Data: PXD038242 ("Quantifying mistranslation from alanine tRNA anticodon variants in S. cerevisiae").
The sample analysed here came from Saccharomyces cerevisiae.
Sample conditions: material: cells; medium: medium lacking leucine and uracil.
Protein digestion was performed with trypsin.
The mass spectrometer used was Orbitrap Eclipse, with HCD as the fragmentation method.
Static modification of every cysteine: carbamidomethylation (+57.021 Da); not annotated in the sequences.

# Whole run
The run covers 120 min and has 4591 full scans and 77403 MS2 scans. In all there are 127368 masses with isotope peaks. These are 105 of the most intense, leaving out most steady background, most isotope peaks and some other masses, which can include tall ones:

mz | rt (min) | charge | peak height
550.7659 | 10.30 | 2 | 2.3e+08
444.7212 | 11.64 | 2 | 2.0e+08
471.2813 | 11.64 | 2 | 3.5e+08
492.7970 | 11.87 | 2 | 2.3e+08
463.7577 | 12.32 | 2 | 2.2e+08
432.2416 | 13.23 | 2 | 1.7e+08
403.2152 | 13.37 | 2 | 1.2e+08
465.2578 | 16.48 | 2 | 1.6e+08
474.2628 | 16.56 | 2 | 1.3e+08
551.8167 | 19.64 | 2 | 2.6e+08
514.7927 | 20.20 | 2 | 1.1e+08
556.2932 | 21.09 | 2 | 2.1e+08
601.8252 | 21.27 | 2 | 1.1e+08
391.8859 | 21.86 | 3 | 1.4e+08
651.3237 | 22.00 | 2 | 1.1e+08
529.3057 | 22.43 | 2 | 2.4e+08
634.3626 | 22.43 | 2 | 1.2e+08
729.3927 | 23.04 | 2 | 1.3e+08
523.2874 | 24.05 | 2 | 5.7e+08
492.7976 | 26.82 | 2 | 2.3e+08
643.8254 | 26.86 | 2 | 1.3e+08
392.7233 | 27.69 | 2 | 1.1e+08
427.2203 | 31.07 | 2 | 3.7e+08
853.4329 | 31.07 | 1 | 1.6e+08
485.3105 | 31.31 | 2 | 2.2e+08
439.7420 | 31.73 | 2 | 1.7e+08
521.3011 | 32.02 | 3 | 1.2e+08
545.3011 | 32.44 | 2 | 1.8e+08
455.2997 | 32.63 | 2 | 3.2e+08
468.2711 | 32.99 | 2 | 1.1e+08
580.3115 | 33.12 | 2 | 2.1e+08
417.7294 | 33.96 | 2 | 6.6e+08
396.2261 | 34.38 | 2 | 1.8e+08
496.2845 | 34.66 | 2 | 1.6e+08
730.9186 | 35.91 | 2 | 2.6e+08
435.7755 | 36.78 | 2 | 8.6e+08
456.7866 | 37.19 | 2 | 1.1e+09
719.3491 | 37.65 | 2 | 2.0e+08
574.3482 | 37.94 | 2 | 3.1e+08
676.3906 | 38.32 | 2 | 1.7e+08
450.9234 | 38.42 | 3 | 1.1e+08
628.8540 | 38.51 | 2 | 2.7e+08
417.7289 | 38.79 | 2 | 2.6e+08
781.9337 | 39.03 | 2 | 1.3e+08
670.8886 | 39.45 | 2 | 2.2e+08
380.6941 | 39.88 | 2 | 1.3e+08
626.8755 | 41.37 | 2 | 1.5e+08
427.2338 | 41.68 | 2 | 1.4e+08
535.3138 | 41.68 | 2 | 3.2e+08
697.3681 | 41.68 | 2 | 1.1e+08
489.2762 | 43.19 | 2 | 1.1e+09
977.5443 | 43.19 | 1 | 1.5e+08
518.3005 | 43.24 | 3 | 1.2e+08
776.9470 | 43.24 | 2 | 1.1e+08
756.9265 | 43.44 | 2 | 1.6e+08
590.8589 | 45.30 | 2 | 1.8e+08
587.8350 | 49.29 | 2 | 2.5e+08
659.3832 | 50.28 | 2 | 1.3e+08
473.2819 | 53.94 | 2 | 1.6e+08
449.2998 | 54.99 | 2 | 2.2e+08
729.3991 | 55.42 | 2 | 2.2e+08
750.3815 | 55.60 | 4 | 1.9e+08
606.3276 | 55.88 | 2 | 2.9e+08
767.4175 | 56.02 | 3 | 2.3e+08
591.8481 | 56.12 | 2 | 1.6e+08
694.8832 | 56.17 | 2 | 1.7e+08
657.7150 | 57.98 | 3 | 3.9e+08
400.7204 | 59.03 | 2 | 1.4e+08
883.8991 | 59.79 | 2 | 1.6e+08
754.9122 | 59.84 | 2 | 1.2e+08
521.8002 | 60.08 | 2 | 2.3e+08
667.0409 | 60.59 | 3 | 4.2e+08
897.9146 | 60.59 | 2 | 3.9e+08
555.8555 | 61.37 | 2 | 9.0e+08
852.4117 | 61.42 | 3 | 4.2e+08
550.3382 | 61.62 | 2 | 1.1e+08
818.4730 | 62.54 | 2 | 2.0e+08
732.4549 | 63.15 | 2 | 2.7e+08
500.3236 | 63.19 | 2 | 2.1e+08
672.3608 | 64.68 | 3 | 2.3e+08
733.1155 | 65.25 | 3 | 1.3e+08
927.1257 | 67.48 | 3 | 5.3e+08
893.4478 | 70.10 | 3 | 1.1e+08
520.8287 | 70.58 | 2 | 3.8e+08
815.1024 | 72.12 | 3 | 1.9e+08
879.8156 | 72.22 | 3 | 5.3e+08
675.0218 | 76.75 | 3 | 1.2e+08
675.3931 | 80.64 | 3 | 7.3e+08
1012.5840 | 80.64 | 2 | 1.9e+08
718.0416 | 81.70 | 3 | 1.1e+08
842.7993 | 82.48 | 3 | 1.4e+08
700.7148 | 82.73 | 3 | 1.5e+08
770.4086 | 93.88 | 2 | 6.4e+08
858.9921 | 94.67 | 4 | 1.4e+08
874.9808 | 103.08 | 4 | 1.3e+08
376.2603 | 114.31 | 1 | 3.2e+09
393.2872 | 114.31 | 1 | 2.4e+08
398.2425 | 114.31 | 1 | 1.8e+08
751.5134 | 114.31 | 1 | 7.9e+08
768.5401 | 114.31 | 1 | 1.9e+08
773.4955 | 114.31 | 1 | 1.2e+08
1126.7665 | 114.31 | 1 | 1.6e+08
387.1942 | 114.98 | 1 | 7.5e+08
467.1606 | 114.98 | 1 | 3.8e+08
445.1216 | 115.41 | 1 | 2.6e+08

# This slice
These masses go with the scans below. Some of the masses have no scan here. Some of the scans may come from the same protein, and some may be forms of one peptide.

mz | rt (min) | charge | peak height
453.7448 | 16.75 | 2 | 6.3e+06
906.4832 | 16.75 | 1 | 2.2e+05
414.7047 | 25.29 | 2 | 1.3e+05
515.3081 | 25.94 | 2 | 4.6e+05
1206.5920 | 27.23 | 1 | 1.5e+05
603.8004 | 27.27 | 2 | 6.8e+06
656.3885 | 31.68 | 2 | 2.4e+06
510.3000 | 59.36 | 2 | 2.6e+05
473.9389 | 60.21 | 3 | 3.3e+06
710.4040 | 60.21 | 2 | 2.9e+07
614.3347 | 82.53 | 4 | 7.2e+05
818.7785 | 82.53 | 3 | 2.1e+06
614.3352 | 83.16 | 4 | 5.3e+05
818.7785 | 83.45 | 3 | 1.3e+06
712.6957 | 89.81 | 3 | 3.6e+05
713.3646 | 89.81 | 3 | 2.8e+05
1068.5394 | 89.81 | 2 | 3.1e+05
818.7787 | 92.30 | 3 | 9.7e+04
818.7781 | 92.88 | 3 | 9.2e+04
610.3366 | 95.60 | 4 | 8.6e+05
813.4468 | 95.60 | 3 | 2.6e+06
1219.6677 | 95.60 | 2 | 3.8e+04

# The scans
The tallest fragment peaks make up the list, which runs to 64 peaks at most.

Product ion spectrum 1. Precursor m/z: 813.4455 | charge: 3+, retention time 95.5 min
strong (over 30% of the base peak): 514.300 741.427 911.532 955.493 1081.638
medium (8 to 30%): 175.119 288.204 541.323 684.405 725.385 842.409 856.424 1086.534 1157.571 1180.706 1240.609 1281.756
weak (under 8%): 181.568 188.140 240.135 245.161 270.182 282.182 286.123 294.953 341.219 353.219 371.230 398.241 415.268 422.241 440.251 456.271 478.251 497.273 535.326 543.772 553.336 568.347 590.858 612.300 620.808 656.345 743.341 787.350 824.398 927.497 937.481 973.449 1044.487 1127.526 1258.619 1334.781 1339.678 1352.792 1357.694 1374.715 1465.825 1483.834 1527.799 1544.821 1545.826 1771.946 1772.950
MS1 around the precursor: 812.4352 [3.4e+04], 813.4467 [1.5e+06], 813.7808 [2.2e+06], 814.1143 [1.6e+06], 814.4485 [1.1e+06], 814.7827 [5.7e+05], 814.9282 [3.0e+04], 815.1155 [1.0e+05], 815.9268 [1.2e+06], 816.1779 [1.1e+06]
Possible identities:
- LPAASLGDMVMATVK(ac)K(ac)GK(ac)PELR (confidence 90%)
What each peak is: {"y1": 175.12, "int. PAA": 240.14, "int. VK(ac)": 270.18, "b3": 282.18, "y2": 288.20, "int. K(ac)K(ac)": 341.22, "b4": 353.22, "int. TVK(ac)": 371.23, "int. K(ac)K(ac)G": 398.24, "b5-H2O": 422.24, "b5": 440.25, "y7++": 456.27, "y4-NH3": 497.27, "y4": 514.30, "b6-H2O": 535.33, "y8++": 541.32, "b6": 553.34, "int. K(ac)K(ac)GK(ac)": 568.35, "y9++": 590.86, "y5": 684.41, "b8": 725.39, "y6": 741.43, "b9": 856.42, "y7": 911.53, "a10": 927.50, "b10-H2O": 937.48, "b10": 955.49, "y8": 1081.64, "b11": 1086.53, "b12": 1157.57, "y9": 1180.71, "b13-H2O": 1240.61, "b13": 1258.62, "y10": 1281.76, "y11-H2O": 1334.78, "b14-H2O": 1339.68, "y11": 1352.79, "b14": 1357.69, "y12-H2O": 1465.83, "y12": 1483.83, "b15": 1527.80}

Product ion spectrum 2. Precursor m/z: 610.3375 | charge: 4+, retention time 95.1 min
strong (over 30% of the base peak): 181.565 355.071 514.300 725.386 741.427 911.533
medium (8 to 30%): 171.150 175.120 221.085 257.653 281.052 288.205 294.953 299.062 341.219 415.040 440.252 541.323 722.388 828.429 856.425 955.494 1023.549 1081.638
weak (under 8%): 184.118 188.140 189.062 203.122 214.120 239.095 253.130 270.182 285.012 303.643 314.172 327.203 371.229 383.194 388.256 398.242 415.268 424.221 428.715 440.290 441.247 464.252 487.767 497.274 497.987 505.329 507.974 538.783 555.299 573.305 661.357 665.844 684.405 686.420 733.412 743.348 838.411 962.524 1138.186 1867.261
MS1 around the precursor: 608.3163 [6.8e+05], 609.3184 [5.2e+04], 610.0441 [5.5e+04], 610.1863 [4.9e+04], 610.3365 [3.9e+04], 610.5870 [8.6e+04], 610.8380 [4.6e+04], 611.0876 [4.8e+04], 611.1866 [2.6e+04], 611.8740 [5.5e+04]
The same neutral mass as scan 1, at another charge and at about the same time. Recurring here: that scan's y1, y2, y4, y5, y6, y7, y8 and y8++.
Possible identities:
- LPAASLGDMVMATVK(ac)K(ac)GK(ac)PELR (confidence 90%)
What each peak is: {"y1": 175.12, "y4++": 257.65, "int. VK(ac)": 270.18, "y2": 288.21, "int. K(ac)K(ac)": 341.22, "int. TVK(ac)": 371.23, "int. K(ac)K(ac)G": 398.24, "b5": 440.25, "int. VK(ac)K(ac)": 440.29, "y4-NH3": 497.27, "y4": 514.30, "y8++": 541.32, "y5": 684.41, "b8": 725.39, "y12-H2O++": 733.41, "y6": 741.43, "a9": 828.43, "b9-H2O": 838.41, "b9": 856.43, "y7": 911.53, "b10": 955.49, "y8": 1081.64}

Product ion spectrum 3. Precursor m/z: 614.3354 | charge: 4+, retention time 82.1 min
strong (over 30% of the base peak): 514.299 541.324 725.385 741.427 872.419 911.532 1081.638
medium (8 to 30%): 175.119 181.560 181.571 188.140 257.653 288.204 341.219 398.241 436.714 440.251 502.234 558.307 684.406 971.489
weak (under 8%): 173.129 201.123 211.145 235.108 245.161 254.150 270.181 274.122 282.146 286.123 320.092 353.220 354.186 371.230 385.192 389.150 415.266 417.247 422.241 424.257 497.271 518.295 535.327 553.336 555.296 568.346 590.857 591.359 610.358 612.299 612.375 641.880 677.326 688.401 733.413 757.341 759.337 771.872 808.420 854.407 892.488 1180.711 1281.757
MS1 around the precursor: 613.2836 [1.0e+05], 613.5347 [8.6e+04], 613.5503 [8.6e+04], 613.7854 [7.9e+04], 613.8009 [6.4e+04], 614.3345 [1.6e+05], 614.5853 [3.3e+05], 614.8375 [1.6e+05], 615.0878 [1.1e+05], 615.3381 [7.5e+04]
Relative to scan 2, the neutral mass is about 15.99 Da heavier. Recurring here: scan 2's y2, y4, y4++, y5, y6, y7, y8 and y8++. Moved by the same mass: scan 2's b9 to 872.42, b10 to 971.49.
Possible identities:
- LPAASLGDM(ox)VMATVK(ac)K(ac)GK(ac)PELR (confidence 90%)
What each peak is: {"int. SL-CO": 173.13, "y1": 175.12, "int. SL": 201.12, "b2": 211.15, "y4++": 257.65, "int. VK(ac)": 270.18, "y2": 288.20, "int. GDM(ox)": 320.09, "int. K(ac)K(ac)": 341.22, "b4": 353.22, "int. TVK(ac)": 371.23, "int. K(ac)K(ac)G": 398.24, "y3": 417.25, "b5-H2O": 422.24, "b5": 440.25, "y4-NH3": 497.27, "y4": 514.30, "b6-H2O": 535.33, "y8++": 541.32, "b6": 553.34, "int. K(ac)K(ac)GK(ac)": 568.35, "y9++": 590.86, "y9++ iso1": 591.36, "b7": 610.36, "y5": 684.41, "b8": 725.39, "y12-H2O++": 733.41, "y6": 741.43, "b9-CH4SO": 808.42, "b9-H2O": 854.41, "b9": 872.42, "y7": 911.53, "b10": 971.49, "y8": 1081.64, "y9": 1180.71, "y10": 1281.76}

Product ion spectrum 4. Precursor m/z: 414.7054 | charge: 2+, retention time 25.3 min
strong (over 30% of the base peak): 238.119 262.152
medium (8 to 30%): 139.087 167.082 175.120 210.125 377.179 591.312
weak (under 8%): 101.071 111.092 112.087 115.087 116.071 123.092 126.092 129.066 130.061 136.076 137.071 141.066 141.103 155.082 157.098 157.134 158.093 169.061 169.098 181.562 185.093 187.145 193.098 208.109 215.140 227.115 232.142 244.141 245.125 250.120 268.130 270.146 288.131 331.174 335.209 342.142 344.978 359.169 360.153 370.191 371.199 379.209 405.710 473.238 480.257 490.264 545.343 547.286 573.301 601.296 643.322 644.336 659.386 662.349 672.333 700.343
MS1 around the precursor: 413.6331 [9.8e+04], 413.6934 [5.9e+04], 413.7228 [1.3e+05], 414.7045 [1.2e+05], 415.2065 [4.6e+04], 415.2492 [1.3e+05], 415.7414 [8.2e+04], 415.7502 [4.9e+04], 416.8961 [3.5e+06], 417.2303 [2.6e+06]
Possible identities:
- GAGYTFGR (confidence 90%)
What each peak is: {"a2": 101.07, "imm(R-NH3)": 112.09, "b2": 129.07, "imm(Y)": 136.08, "a3": 158.09, "y1": 175.12, "y2": 232.14, "y3": 379.21, "y4": 480.26, "y5": 643.32, "y6": 700.34}

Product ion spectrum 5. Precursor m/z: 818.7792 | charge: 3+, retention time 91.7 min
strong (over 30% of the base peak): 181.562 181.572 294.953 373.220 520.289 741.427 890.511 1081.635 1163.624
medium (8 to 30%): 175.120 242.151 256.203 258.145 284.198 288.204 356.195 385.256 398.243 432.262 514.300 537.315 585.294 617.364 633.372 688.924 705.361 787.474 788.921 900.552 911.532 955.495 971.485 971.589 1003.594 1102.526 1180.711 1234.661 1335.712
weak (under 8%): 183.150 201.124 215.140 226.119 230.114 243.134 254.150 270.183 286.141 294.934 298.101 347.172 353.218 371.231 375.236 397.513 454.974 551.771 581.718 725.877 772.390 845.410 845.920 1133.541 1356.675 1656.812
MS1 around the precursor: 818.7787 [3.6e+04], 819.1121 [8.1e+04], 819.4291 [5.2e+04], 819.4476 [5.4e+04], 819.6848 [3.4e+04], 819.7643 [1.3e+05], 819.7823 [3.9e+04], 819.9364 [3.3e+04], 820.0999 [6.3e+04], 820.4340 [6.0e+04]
Possible identities:
- LPAASLGDMVM(ox)ATVK(ac)K(ac)GK(ac)PELR (confidence 30%)
- LPAASLGDM(ox)VMATVK(ac)K(ac)GK(ac)PELR (confidence 10%)
What each peak is under the best match: {"y1": 175.12, "a2": 183.15, "int. AAS": 230.11, "int. SLG": 258.15, "int. LGD": 286.14, "y2": 288.20, "b4": 353.22, "int. TVK(ac)": 371.23, "int. K(ac)K(ac)G": 398.24, "y4": 514.30, "y6": 741.43, "b15++": 772.39, "y7": 911.53, "b10": 955.50, "y8": 1081.64, "b11": 1102.53, "y9": 1180.71}

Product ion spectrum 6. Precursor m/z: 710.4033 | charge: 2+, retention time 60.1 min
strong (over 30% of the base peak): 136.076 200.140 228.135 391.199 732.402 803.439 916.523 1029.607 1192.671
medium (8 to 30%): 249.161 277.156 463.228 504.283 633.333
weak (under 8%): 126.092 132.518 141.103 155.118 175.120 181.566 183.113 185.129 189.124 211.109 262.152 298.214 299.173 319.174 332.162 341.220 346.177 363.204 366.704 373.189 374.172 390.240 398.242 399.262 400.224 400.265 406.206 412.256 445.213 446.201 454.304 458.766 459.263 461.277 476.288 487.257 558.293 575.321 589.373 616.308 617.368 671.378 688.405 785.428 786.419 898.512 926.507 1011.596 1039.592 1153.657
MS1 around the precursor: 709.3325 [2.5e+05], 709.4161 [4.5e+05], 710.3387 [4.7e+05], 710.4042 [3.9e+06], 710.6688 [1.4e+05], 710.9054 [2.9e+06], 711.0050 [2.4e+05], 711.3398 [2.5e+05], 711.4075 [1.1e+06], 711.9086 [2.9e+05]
Possible identities:
- NLYIIAVK(ac)GSGSR (confidence 99%)
What each peak is: {"imm(K(ac)-NH3)": 126.09, "imm(Y)": 136.08, "y1": 175.12, "int. IA": 185.13, "a2": 200.14, "b2-NH3": 211.11, "b2": 228.14, "int. LY-CO": 249.16, "y2": 262.15, "int. LY": 277.16, "int. IIA": 298.21, "y3": 319.17, "int. AVK(ac)": 341.22, "a3": 363.20, "y7++": 366.70, "b3-H2O": 373.19, "b3-NH3": 374.17, "int. LYI": 390.24, "b3": 391.20, "int. AVK(ac)G": 398.24, "y4": 406.21, "y5-H2O": 445.21, "y5-NH3": 446.20, "int. IAVK(ac)": 454.30, "y9++": 458.77, "int. YIIA": 461.28, "y5": 463.23, "a4": 476.29, "b4-NH3": 487.26, "b4": 504.28, "a5": 589.37, "y6-NH3": 616.31, "b5": 617.37, "y6": 633.33, "b6-NH3": 671.38, "b6": 688.41, "y7": 732.40, "y8-H2O": 785.43, "y8-NH3": 786.42, "y8": 803.44, "y9-H2O": 898.51, "y9": 916.52, "y10-H2O": 1011.60, "y10": 1029.61, "y11": 1192.67}

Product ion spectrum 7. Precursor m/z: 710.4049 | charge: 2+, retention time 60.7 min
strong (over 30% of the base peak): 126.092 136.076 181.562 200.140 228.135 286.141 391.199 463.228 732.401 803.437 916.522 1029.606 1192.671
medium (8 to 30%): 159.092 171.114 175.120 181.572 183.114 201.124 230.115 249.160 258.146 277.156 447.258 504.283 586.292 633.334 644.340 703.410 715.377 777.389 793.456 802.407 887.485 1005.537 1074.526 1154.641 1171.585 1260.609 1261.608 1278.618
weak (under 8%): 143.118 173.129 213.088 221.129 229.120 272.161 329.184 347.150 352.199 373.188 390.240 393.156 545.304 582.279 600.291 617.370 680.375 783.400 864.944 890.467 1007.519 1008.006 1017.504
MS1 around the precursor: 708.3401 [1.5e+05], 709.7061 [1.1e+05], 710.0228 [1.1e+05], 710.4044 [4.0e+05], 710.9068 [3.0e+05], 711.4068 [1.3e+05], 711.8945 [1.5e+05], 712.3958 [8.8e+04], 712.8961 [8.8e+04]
Same precursor as scan 6. Recurring here: scan 6's y1, y5, y6, y7, y8, y9, y10 and y11.
Possible identities:
- NLYIIAVK(ac)GSGSR (confidence 99%)
What each peak is: {"imm(K(ac)-NH3)": 126.09, "imm(Y)": 136.08, "imm(K(ac))": 143.12, "int. AV": 171.11, "y1": 175.12, "a2": 200.14, "b2": 228.14, "int. LY-CO": 249.16, "int. LY": 277.16, "b3-H2O": 373.19, "int. LYI": 390.24, "b3": 391.20, "y5": 463.23, "b4": 504.28, "b5": 617.37, "y6": 633.33, "y7-NH3": 715.38, "y7": 732.40, "y8": 803.44, "y9": 916.52, "y10": 1029.61, "y11": 1192.67}

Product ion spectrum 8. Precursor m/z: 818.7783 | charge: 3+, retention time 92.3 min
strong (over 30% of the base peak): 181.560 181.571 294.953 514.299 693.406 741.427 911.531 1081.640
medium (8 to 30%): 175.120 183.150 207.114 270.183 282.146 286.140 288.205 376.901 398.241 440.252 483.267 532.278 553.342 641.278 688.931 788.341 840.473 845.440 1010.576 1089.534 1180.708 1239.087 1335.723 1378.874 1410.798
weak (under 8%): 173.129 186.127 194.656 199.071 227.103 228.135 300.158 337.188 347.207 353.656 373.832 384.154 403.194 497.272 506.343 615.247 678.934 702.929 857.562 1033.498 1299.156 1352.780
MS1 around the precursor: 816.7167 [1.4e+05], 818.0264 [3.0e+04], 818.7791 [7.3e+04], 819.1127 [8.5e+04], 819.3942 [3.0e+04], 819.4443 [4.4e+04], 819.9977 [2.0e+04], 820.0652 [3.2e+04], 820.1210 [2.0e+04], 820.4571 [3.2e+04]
Possible identities:
- LPAASLGDMVM(ox)ATVK(ac)K(ac)GK(ac)PELR (confidence 20%)
- LPAASLGDM(ox)VMATVK(ac)K(ac)GK(ac)PELR (confidence 15%)
What each peak is under the best match: {"y1": 175.12, "a2": 183.15, "int. LGD": 286.14, "y2": 288.21, "int. K(ac)K(ac)G": 398.24, "b5": 440.25, "y4-NH3": 497.27, "y4": 514.30, "y6": 741.43, "y7": 911.53, "y8": 1081.64, "y9": 1180.71}

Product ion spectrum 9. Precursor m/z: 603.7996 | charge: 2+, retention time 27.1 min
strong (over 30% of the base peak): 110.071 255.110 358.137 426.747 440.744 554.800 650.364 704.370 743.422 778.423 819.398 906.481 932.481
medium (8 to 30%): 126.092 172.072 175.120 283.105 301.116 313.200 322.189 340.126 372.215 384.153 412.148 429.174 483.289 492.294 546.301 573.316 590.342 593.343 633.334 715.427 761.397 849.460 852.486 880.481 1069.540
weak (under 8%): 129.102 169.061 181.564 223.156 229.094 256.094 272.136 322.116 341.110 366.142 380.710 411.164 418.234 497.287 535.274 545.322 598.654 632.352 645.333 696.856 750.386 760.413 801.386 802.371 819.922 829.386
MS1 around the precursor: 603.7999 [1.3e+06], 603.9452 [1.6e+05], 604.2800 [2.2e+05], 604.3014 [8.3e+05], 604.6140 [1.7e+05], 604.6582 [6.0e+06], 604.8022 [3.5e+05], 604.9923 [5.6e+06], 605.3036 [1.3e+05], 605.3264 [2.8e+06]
Possible identities:
- (ac)-SGNGAQGTK(ac)FR (confidence 99%)
What each peak is: {"imm(K(ac)-NH3)": 126.09, "b2-H2O": 169.06, "y1": 175.12, "int. GNG": 229.09, "b3-H2O": 283.11, "b3": 301.12, "y2": 322.19, "b4-H2O": 340.13, "b4-NH3": 341.11, "b4": 358.14, "y6-H2O++": 380.71, "b5-H2O": 411.16, "b5-NH3": 412.15, "b5": 429.17, "y3": 492.29, "y4": 593.34, "y5-H2O": 632.35, "y5-NH3": 633.33, "y5": 650.36, "y6-H2O": 760.41, "y6-NH3": 761.40, "y6": 778.42, "y7": 849.46, "y8": 906.48}

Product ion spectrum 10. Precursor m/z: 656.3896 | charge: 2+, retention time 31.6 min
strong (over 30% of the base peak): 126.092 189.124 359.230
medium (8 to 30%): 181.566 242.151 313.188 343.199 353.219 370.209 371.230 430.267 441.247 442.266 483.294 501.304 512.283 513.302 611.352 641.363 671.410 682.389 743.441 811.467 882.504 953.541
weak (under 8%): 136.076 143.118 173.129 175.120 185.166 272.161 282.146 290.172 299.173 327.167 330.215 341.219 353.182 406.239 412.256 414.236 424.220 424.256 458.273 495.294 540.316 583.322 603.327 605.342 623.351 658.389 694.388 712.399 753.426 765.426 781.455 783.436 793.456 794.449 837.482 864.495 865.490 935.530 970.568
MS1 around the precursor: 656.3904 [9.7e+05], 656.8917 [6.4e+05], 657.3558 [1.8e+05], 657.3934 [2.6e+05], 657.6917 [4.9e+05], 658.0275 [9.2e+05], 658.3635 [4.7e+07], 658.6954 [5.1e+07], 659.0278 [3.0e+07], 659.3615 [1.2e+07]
Possible identities: not identified

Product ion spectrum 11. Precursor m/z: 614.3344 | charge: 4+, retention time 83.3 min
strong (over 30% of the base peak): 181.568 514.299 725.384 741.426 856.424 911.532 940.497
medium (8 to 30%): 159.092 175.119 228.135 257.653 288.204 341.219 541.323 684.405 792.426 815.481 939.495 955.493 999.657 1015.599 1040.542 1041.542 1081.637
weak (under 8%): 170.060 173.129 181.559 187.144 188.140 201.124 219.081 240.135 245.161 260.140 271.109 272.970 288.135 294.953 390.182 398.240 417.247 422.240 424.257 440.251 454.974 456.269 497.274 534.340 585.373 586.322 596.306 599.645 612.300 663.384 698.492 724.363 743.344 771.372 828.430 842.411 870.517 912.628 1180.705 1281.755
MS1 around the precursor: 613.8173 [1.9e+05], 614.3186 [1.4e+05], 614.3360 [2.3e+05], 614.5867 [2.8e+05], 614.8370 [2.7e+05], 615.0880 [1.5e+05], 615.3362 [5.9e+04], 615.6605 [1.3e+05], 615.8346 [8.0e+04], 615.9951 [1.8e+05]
The same precursor as scan 3. A modification may sit on another residue here, which would move the fragments between the two sites. Recurring here: that scan's y4++, y5, y6, y7, y8, y8++, y9 and y10.
Possible identities:
- LPAASLGDMVM(ox)ATVK(ac)K(ac)GK(ac)PELR (confidence 90%)
What each peak is: {"int. SL-CO": 173.13, "y1": 175.12, "int. SL": 201.12, "int. M(ox)A": 219.08, "int. K(ac)G": 228.14, "int. PAA": 240.14, "y4++": 257.65, "y2": 288.20, "int. K(ac)K(ac)": 341.22, "int. K(ac)K(ac)G": 398.24, "y3": 417.25, "b5-H2O": 422.24, "b5": 440.25, "y7++": 456.27, "y4-NH3": 497.27, "y4": 514.30, "y8++": 541.32, "y5": 684.41, "b8": 725.38, "y6": 741.43, "a9": 828.43, "b9": 856.42, "y7": 911.53, "b10": 955.49, "y8": 1081.64, "y9": 1180.71, "y10": 1281.76}

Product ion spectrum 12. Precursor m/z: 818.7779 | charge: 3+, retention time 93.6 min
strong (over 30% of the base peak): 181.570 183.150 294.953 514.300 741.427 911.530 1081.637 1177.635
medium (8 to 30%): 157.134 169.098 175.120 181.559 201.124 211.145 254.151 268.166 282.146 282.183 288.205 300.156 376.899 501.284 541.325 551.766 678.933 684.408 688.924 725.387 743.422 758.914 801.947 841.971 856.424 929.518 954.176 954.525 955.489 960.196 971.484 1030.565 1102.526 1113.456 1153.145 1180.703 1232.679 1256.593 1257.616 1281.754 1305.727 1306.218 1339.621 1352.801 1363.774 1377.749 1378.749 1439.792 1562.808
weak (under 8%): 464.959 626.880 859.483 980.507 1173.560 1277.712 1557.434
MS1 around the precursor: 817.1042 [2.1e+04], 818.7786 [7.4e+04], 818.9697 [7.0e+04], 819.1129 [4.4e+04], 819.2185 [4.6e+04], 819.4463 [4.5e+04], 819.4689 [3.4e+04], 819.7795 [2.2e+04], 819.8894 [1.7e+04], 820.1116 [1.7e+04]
The same neutral mass as scan 3, in a different charge state, but 12 min later. A modification may sit on another residue here, which would move the fragments between the two sites. The peaks in common include that scan's y4, y5, y6, y7, y8, y8++, y9 and y10.
Possible identities:
- LPAASLGDMVM(ox)ATVK(ac)K(ac)GK(ac)PELR (confidence 85%)
What each peak is: {"int. PA": 169.10, "y1": 175.12, "a2": 183.15, "int. SL": 201.12, "b2": 211.15, "int. K(ac)P": 268.17, "b3": 282.18, "y2": 288.21, "y4": 514.30, "y8++": 541.33, "y5": 684.41, "b8": 725.39, "y6": 741.43, "b9": 856.42, "y7": 911.53, "b10": 955.49, "y8": 1081.64, "b11": 1102.53, "b12": 1173.56, "y9": 1180.70, "b13-H2O": 1256.59, "y10": 1281.75, "y11": 1352.80}

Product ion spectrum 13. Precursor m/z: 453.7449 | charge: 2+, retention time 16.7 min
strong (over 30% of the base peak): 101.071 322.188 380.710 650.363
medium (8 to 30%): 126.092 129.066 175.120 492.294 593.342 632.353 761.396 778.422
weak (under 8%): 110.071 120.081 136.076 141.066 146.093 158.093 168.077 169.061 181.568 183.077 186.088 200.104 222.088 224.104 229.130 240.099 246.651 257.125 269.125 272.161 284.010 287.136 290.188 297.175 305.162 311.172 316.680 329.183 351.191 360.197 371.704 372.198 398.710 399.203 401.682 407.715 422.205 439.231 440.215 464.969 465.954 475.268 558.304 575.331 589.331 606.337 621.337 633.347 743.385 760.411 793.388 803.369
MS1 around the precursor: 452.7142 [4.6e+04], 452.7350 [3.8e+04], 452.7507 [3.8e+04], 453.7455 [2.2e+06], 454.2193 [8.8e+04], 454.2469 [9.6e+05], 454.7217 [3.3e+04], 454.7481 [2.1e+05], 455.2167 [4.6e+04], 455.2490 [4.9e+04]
Compared with scan 9, this peptide measures about 300.11 Da lighter. Recurring here: scan 9's y1, y2, y3, y4, y5 and y6. Moved by the same mass: scan 9's b5 to 129.07 (b2 here).
Possible identities:
- GAQGTK(ac)FR (confidence 99%)
What each peak is: {"a2": 101.07, "imm(F)": 120.08, "imm(K(ac)-NH3)": 126.09, "b2": 129.07, "y1-NH3": 158.09, "y1": 175.12, "int. QG": 186.09, "int. AQ": 200.10, "a3": 229.13, "b3-NH3": 240.10, "b3": 257.13, "int. QGT-H2O": 269.13, "int. TK(ac)": 272.16, "int. QGT": 287.14, "y4++": 297.18, "y2-NH3": 305.16, "int. GTK(ac)-H2O": 311.17, "y5-H2O++": 316.68, "y2": 322.19, "int. GTK(ac)": 329.18, "y6-H2O++": 380.71, "y3-NH3": 475.27, "y3": 492.29, "y4-H2O": 575.33, "y4": 593.34, "y5-H2O": 632.35, "y5": 650.36, "y6-H2O": 760.41, "y6-NH3": 761.40, "y6": 778.42}

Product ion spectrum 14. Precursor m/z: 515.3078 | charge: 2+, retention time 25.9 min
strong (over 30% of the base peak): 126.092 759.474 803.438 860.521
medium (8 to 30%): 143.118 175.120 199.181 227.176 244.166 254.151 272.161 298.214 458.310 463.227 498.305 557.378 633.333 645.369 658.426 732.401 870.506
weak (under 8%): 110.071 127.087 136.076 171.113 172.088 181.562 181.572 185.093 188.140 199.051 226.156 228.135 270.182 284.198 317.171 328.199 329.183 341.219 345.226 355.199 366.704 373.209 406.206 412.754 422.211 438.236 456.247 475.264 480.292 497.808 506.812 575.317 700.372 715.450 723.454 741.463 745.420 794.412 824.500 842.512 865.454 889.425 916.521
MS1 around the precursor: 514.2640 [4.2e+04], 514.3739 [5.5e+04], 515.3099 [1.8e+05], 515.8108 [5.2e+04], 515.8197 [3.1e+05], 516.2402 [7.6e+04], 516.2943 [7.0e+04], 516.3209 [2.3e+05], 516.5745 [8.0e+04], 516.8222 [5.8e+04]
Relative to scan 6, the neutral mass is about 390.19 Da lighter. Shared peaks include that scan's y1, y4, y5, y6, y7, y7++, y8 and y9. Moved by the same mass: that scan's b5 to 227.18 (b2 here), b6 to 298.21 (b3 here).
Possible identities:
- IIAVK(ac)GSGSR (confidence 99%)
What each peak is: {"imm(K(ac)-NH3)": 126.09, "imm(K(ac))": 143.12, "y1": 175.12, "a2": 199.18, "b2": 227.18, "b5++": 284.20, "b3": 298.21, "y6++": 317.17, "int. AVK(ac)": 341.22, "y7++": 366.70, "y4": 406.21, "y5": 463.23, "y6": 633.33, "y7": 732.40, "y8": 803.44, "y9": 916.52}

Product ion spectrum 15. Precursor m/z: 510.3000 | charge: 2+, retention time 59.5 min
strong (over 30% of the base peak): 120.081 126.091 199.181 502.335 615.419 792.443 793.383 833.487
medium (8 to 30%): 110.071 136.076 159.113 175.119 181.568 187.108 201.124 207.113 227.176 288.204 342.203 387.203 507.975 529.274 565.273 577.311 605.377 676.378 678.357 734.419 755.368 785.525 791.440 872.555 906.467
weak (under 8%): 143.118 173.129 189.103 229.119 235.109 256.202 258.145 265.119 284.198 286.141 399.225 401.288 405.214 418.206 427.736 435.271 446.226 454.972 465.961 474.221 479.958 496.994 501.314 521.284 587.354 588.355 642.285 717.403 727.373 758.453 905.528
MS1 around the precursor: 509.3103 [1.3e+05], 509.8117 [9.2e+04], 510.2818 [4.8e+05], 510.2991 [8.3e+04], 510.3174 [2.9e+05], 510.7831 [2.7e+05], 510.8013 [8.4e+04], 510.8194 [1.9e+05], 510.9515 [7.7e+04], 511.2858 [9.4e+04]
Possible identities:
- SVVEK(ac)FLR (confidence 95%)
What each peak is: {"imm(F)": 120.08, "imm(K(ac)-NH3)": 126.09, "imm(K(ac))": 143.12, "a2": 159.11, "y1": 175.12, "b2": 187.11, "y2": 288.20, "int. VEK(ac)": 399.23, "y3": 435.27, "y4-NH3": 588.36, "y4": 605.38, "y5": 734.42, "y6": 833.49}
Probable co-eluting peptide: IIDLFNER/2 at m/z 510.28, with b2 227.18, b3 342.20, y3 418.21, y4 565.27, y5 678.36, y6 793.38, y7 906.47

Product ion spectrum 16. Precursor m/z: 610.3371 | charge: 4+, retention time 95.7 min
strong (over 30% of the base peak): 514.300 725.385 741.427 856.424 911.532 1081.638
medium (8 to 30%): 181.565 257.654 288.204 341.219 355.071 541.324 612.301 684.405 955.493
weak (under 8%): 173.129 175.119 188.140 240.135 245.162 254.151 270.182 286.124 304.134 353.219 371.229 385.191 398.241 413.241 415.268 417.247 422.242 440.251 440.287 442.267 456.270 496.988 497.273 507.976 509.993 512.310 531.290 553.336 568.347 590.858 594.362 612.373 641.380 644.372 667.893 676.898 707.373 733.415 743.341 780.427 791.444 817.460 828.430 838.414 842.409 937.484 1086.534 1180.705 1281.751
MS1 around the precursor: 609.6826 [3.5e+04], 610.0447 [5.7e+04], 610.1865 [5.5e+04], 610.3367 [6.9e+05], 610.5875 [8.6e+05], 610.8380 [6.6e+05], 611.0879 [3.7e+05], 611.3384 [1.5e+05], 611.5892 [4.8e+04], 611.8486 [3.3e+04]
Same precursor as scan 2. Recurring here: that scan's y2, y4, y4++, y5, y6, y7, y8 and y8++.
Possible identities:
- LPAASLGDMVMATVK(ac)K(ac)GK(ac)PELR (confidence 90%)
What each peak is: {"y1": 175.12, "int. PAA": 240.14, "y4++": 257.65, "int. VK(ac)": 270.18, "int. MAT-H2O": 286.12, "y2": 288.20, "int. MAT": 304.13, "int. K(ac)K(ac)": 341.22, "b4": 353.22, "int. TVK(ac)": 371.23, "int. K(ac)K(ac)G": 398.24, "y3": 417.25, "b5-H2O": 422.24, "b5": 440.25, "int. VK(ac)K(ac)": 440.29, "int. ATVK(ac)": 442.27, "y7++": 456.27, "y4-NH3": 497.27, "y4": 514.30, "y8++": 541.32, "b6": 553.34, "int. K(ac)K(ac)GK(ac)": 568.35, "y9++": 590.86, "y10++": 641.38, "y11-H2O++": 667.89, "y11++": 676.90, "y5": 684.41, "b8-H2O": 707.37, "b8": 725.39, "y12-H2O++": 733.42, "y6": 741.43, "a9": 828.43, "b9-H2O": 838.41, "b9": 856.42, "y7": 911.53, "b10-H2O": 937.48, "b10": 955.49, "y8": 1081.64, "b11": 1086.53, "y9": 1180.71, "y10": 1281.75}

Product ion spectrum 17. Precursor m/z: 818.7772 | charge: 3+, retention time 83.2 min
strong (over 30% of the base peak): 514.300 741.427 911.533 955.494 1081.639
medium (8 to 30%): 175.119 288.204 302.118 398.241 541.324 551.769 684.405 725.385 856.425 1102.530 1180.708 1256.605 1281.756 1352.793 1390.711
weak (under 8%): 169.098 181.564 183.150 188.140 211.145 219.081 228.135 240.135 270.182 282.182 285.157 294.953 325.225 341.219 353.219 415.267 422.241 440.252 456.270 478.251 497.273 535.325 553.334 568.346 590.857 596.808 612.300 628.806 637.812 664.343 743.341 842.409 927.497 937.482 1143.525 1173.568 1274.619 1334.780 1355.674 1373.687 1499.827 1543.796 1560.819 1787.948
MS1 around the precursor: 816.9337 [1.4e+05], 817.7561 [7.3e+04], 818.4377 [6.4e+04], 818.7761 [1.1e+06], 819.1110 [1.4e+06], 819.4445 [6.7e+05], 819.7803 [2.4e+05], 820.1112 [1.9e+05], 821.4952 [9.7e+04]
Same neutral mass as scan 11, in a different charge state and at about the same time. Shared peaks include scan 11's y5, y6, y7, y7++, y8, y8++, y9 and y10.
Possible identities:
- LPAASLGDMVM(ox)ATVK(ac)K(ac)GK(ac)PELR (confidence 90%)
What each peak is: {"int. PA": 169.10, "y1": 175.12, "a2": 183.15, "b2": 211.15, "int. M(ox)A": 219.08, "int. K(ac)G": 228.14, "int. PAA": 240.14, "int. VK(ac)": 270.18, "b3": 282.18, "y2": 288.20, "a4": 325.23, "int. K(ac)K(ac)": 341.22, "b4": 353.22, "int. K(ac)K(ac)G": 398.24, "b5-H2O": 422.24, "b5": 440.25, "y7++": 456.27, "y4-NH3": 497.27, "y4": 514.30, "b6-H2O": 535.33, "y8++": 541.32, "b6": 553.33, "int. K(ac)K(ac)GK(ac)": 568.35, "y9++": 590.86, "y5": 684.41, "b8": 725.39, "y6": 741.43, "b9": 856.43, "y7": 911.53, "a10": 927.50, "b10-H2O": 937.48, "b10": 955.49, "y8": 1081.64, "b11": 1102.53, "b12": 1173.57, "y9": 1180.71, "b13-H2O": 1256.61, "b13": 1274.62, "y10": 1281.76, "y11-H2O": 1334.78, "y11": 1352.79, "b14-H2O": 1355.67, "b14": 1373.69, "y12": 1499.83, "b15": 1543.80}

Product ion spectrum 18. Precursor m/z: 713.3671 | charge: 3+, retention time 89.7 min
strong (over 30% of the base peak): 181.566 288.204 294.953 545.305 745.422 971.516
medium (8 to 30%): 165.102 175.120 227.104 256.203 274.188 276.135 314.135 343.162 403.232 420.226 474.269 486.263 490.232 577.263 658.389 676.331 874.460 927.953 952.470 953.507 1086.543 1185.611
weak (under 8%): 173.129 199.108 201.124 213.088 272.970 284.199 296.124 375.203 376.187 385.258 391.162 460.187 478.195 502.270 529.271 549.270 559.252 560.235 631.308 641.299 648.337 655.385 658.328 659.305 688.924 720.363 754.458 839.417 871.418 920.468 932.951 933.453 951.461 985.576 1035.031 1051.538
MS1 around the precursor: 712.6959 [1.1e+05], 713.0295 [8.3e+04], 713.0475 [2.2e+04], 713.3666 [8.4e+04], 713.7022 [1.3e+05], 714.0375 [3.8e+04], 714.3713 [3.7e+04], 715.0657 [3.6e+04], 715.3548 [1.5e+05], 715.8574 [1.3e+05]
Possible identities:
- VSNFEVFQVDPESLAADLR as its M+2 isotope (confidence 99%)
What each peak is: {"int. SL-CO": 173.13, "y1": 175.12, "int. PE-CO": 199.11, "int. SL": 201.12, "int. DP": 213.09, "int. PE": 227.10, "int. FQ": 276.14, "y2": 288.20, "int. PES-H2O": 296.12, "int. PES": 314.14, "int. QVD": 343.16, "int. VFQ": 375.20, "int. FEV": 376.19, "int. NFE": 391.16, "y3": 403.23, "y4": 474.27, "int. SNFE": 478.20, "y9++": 486.26, "int. NFEV": 490.23, "y5": 545.31, "a5": 549.27, "b5-H2O": 559.25, "b5-NH3": 560.24, "b5": 577.26, "y12-H2O++": 648.34, "b6-H2O": 658.33, "y6": 658.39, "b6-NH3": 659.31, "b6": 676.33, "y7": 745.42, "y8": 874.46, "b8-H2O": 933.45, "b8": 951.46, "b8 iso1": 952.47, "y9-H2O": 953.51, "y9": 971.52, "y10": 1086.54, "y11": 1185.61}

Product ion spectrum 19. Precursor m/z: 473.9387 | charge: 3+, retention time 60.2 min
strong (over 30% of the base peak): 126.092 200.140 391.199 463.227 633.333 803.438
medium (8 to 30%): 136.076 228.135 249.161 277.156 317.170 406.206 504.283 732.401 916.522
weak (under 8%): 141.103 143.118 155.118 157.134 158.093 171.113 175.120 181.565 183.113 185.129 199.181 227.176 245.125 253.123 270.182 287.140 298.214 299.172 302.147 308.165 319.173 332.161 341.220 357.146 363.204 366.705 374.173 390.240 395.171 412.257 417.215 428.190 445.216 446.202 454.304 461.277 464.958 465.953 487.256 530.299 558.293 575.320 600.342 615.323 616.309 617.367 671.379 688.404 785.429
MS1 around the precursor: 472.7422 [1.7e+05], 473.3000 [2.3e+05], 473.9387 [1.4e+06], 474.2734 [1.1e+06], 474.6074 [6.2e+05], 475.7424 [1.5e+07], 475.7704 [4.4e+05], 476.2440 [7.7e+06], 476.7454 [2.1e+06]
The same neutral mass as scan 7, in a different charge state. Recurring here: that scan's b4, b5, y1, y5, y6, y7, y8 and y9.
Possible identities:
- NLYIIAVK(ac)GSGSR (confidence 99%)
What each peak is: {"imm(K(ac)-NH3)": 126.09, "imm(Y)": 136.08, "imm(K(ac))": 143.12, "int. IA-CO": 157.13, "y1-NH3": 158.09, "int. AV": 171.11, "y1": 175.12, "int. IA": 185.13, "int. II-CO": 199.18, "a2": 200.14, "int. II": 227.18, "b2": 228.14, "y2-NH3": 245.13, "int. LY-CO": 249.16, "int. VK(ac)": 270.18, "int. LY": 277.16, "int. IIA": 298.21, "y3-NH3": 302.15, "y6-H2O++": 308.17, "y6++": 317.17, "y3": 319.17, "int. AVK(ac)": 341.22, "a3": 363.20, "y7++": 366.71, "b3-NH3": 374.17, "int. LYI": 390.24, "b3": 391.20, "y4": 406.21, "y5-H2O": 445.22, "y5-NH3": 446.20, "int. IAVK(ac)": 454.30, "int. YIIA": 461.28, "y5": 463.23, "b4-NH3": 487.26, "b4": 504.28, "b5-NH3": 600.34, "y6-H2O": 615.32, "y6-NH3": 616.31, "b5": 617.37, "y6": 633.33, "b6-NH3": 671.38, "b6": 688.40, "y7": 732.40, "y8-H2O": 785.43, "y8": 803.44, "y9": 916.52}

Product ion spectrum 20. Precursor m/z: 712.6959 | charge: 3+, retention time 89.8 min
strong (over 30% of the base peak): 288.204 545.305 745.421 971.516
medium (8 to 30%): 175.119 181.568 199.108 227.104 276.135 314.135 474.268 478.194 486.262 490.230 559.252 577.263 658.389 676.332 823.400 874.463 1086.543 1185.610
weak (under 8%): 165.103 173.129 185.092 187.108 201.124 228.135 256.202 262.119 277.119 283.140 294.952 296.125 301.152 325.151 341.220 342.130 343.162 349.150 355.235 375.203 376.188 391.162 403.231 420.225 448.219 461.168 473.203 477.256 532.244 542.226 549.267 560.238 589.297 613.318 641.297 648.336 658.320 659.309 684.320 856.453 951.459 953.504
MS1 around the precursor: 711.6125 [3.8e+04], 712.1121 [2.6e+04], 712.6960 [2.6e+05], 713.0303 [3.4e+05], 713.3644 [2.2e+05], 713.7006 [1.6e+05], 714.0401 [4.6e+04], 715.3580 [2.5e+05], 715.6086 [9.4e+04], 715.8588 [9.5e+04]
Possible identities:
- VSNFEVFQVDPESLAADLR (confidence 99%)
What each peak is: {"int. SL-CO": 173.13, "y1": 175.12, "b2": 187.11, "int. PE-CO": 199.11, "int. SL": 201.12, "int. PE": 227.10, "int. QV": 228.14, "int. NF": 262.12, "int. FQ": 276.14, "int. FE": 277.12, "b3-H2O": 283.14, "y2": 288.20, "int. PES-H2O": 296.13, "b3": 301.15, "int. PES": 314.14, "int. DPE": 342.13, "int. QVD": 343.16, "int. SNF": 349.15, "int. VFQ": 375.20, "int. FEV": 376.19, "int. NFE": 391.16, "y3": 403.23, "a4": 420.23, "b4": 448.22, "y4": 474.27, "y9-H2O++": 477.26, "int. SNFE": 478.19, "y9++": 486.26, "int. NFEV": 490.23, "y5": 545.31, "a5": 549.27, "b5-H2O": 559.25, "b5-NH3": 560.24, "b5": 577.26, "y12-H2O++": 648.34, "b6-H2O": 658.32, "y6": 658.39, "b6-NH3": 659.31, "b6": 676.33, "y7": 745.42, "b7": 823.40, "y8-H2O": 856.45, "y8": 874.46, "b8": 951.46, "y9-H2O": 953.50, "y9": 971.52, "y10": 1086.54, "y11": 1185.61}

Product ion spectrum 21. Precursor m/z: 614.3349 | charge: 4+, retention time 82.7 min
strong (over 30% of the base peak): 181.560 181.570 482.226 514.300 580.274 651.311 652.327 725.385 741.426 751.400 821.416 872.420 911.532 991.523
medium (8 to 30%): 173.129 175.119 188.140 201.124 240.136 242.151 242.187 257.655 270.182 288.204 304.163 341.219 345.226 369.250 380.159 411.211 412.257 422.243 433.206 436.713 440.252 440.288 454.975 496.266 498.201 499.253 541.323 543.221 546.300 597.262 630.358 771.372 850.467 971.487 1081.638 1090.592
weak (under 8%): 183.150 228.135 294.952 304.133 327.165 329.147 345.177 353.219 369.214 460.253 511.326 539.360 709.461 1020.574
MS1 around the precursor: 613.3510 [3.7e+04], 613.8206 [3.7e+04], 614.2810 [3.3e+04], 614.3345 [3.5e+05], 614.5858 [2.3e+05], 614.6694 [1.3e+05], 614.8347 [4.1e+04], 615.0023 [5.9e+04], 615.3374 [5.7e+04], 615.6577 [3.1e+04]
Same neutral mass as scan 17, at another charge. A modification may sit on another residue here, which would move the fragments between the two sites. The peaks in common include that scan's b8, y1, y2, y4, y6, y7, y8 and y8++.
Possible identities:
- LPAASLGDM(ox)VMATVK(ac)K(ac)GK(ac)PELR (confidence 90%)
What each peak is: {"y1": 175.12, "a2": 183.15, "int. PAA": 240.14, "y4++": 257.66, "y2": 288.20, "int. MAT": 304.13, "int. PAAS": 327.17, "b4": 353.22, "a5": 412.26, "b5-H2O": 422.24, "b5": 440.25, "int. VK(ac)K(ac)": 440.29, "y4": 514.30, "y8++": 541.32, "b8": 725.39, "y6": 741.43, "b9": 872.42, "y7": 911.53, "b10": 971.49, "y8": 1081.64}

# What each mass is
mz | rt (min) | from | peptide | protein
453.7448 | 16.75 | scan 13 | GAQGTK(ac)FR | RPL23A
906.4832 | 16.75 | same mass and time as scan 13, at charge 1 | GAQGTK(ac)FR | RPL23A
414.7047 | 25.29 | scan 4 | GAGYTFGR | PPG1
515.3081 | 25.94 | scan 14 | IIAVK(ac)GSGSR | RPL23A
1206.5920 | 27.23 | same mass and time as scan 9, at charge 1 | (ac)-SGNGAQGTK(ac)FR | RPL23A
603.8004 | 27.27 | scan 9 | (ac)-SGNGAQGTK(ac)FR | RPL23A
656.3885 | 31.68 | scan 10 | not assigned | -
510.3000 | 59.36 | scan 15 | SVVEK(ac)FLR | PPG1
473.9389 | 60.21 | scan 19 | NLYIIAVK(ac)GSGSR | RPL23A
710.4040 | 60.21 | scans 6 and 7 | NLYIIAVK(ac)GSGSR | RPL23A
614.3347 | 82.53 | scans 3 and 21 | LPAASLGDM(ox)VMATVK(ac)K(ac)GK(ac)PELR | RPL23A
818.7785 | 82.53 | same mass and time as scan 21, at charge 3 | LPAASLGDM(ox)VMATVK(ac)K(ac)GK(ac)PELR | RPL23A
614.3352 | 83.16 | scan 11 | LPAASLGDMVM(ox)ATVK(ac)K(ac)GK(ac)PELR | RPL23A
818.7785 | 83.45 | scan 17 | LPAASLGDMVM(ox)ATVK(ac)K(ac)GK(ac)PELR | RPL23A
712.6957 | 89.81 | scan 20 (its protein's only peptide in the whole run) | VSNFEVFQVDPESLAADLR | TMA64 (rests on one peptide)
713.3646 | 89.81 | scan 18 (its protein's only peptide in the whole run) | VSNFEVFQVDPESLAADLR as its M+2 isotope | TMA64 (rests on one peptide)
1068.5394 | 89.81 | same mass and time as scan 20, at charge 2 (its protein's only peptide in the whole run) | VSNFEVFQVDPESLAADLR | TMA64 (rests on one peptide)
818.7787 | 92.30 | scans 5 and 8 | LPAASLGDMVM(ox)ATVK(ac)K(ac)GK(ac)PELR (only a guess) | RPL23A, if the peptide is right
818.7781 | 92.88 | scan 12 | LPAASLGDMVM(ox)ATVK(ac)K(ac)GK(ac)PELR | RPL23A
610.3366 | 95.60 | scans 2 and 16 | LPAASLGDMVMATVK(ac)K(ac)GK(ac)PELR | RPL23A
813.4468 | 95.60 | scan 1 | LPAASLGDMVMATVK(ac)K(ac)GK(ac)PELR | RPL23A
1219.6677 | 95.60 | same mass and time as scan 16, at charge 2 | LPAASLGDMVMATVK(ac)K(ac)GK(ac)PELR | RPL23A

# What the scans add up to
- Scans 1, 2, 3, 6, 7, 9, 11, 12, 13, 14, 16, 17, 19 and 21: 5 peptides of Large ribosomal subunit protein uL14A (RPL23A, P0CX41). These scans cover residues 2-12, 33-45 and 49-70 of its 137 residues. Scans 5 and 8 may belong here too.
- Scans 4 and 15: 2 peptides of Serine/threonine-protein phosphatase PP2A-like PPG1 (PPG1, P32838). These scans cover residues 221-236 of its 368 residues.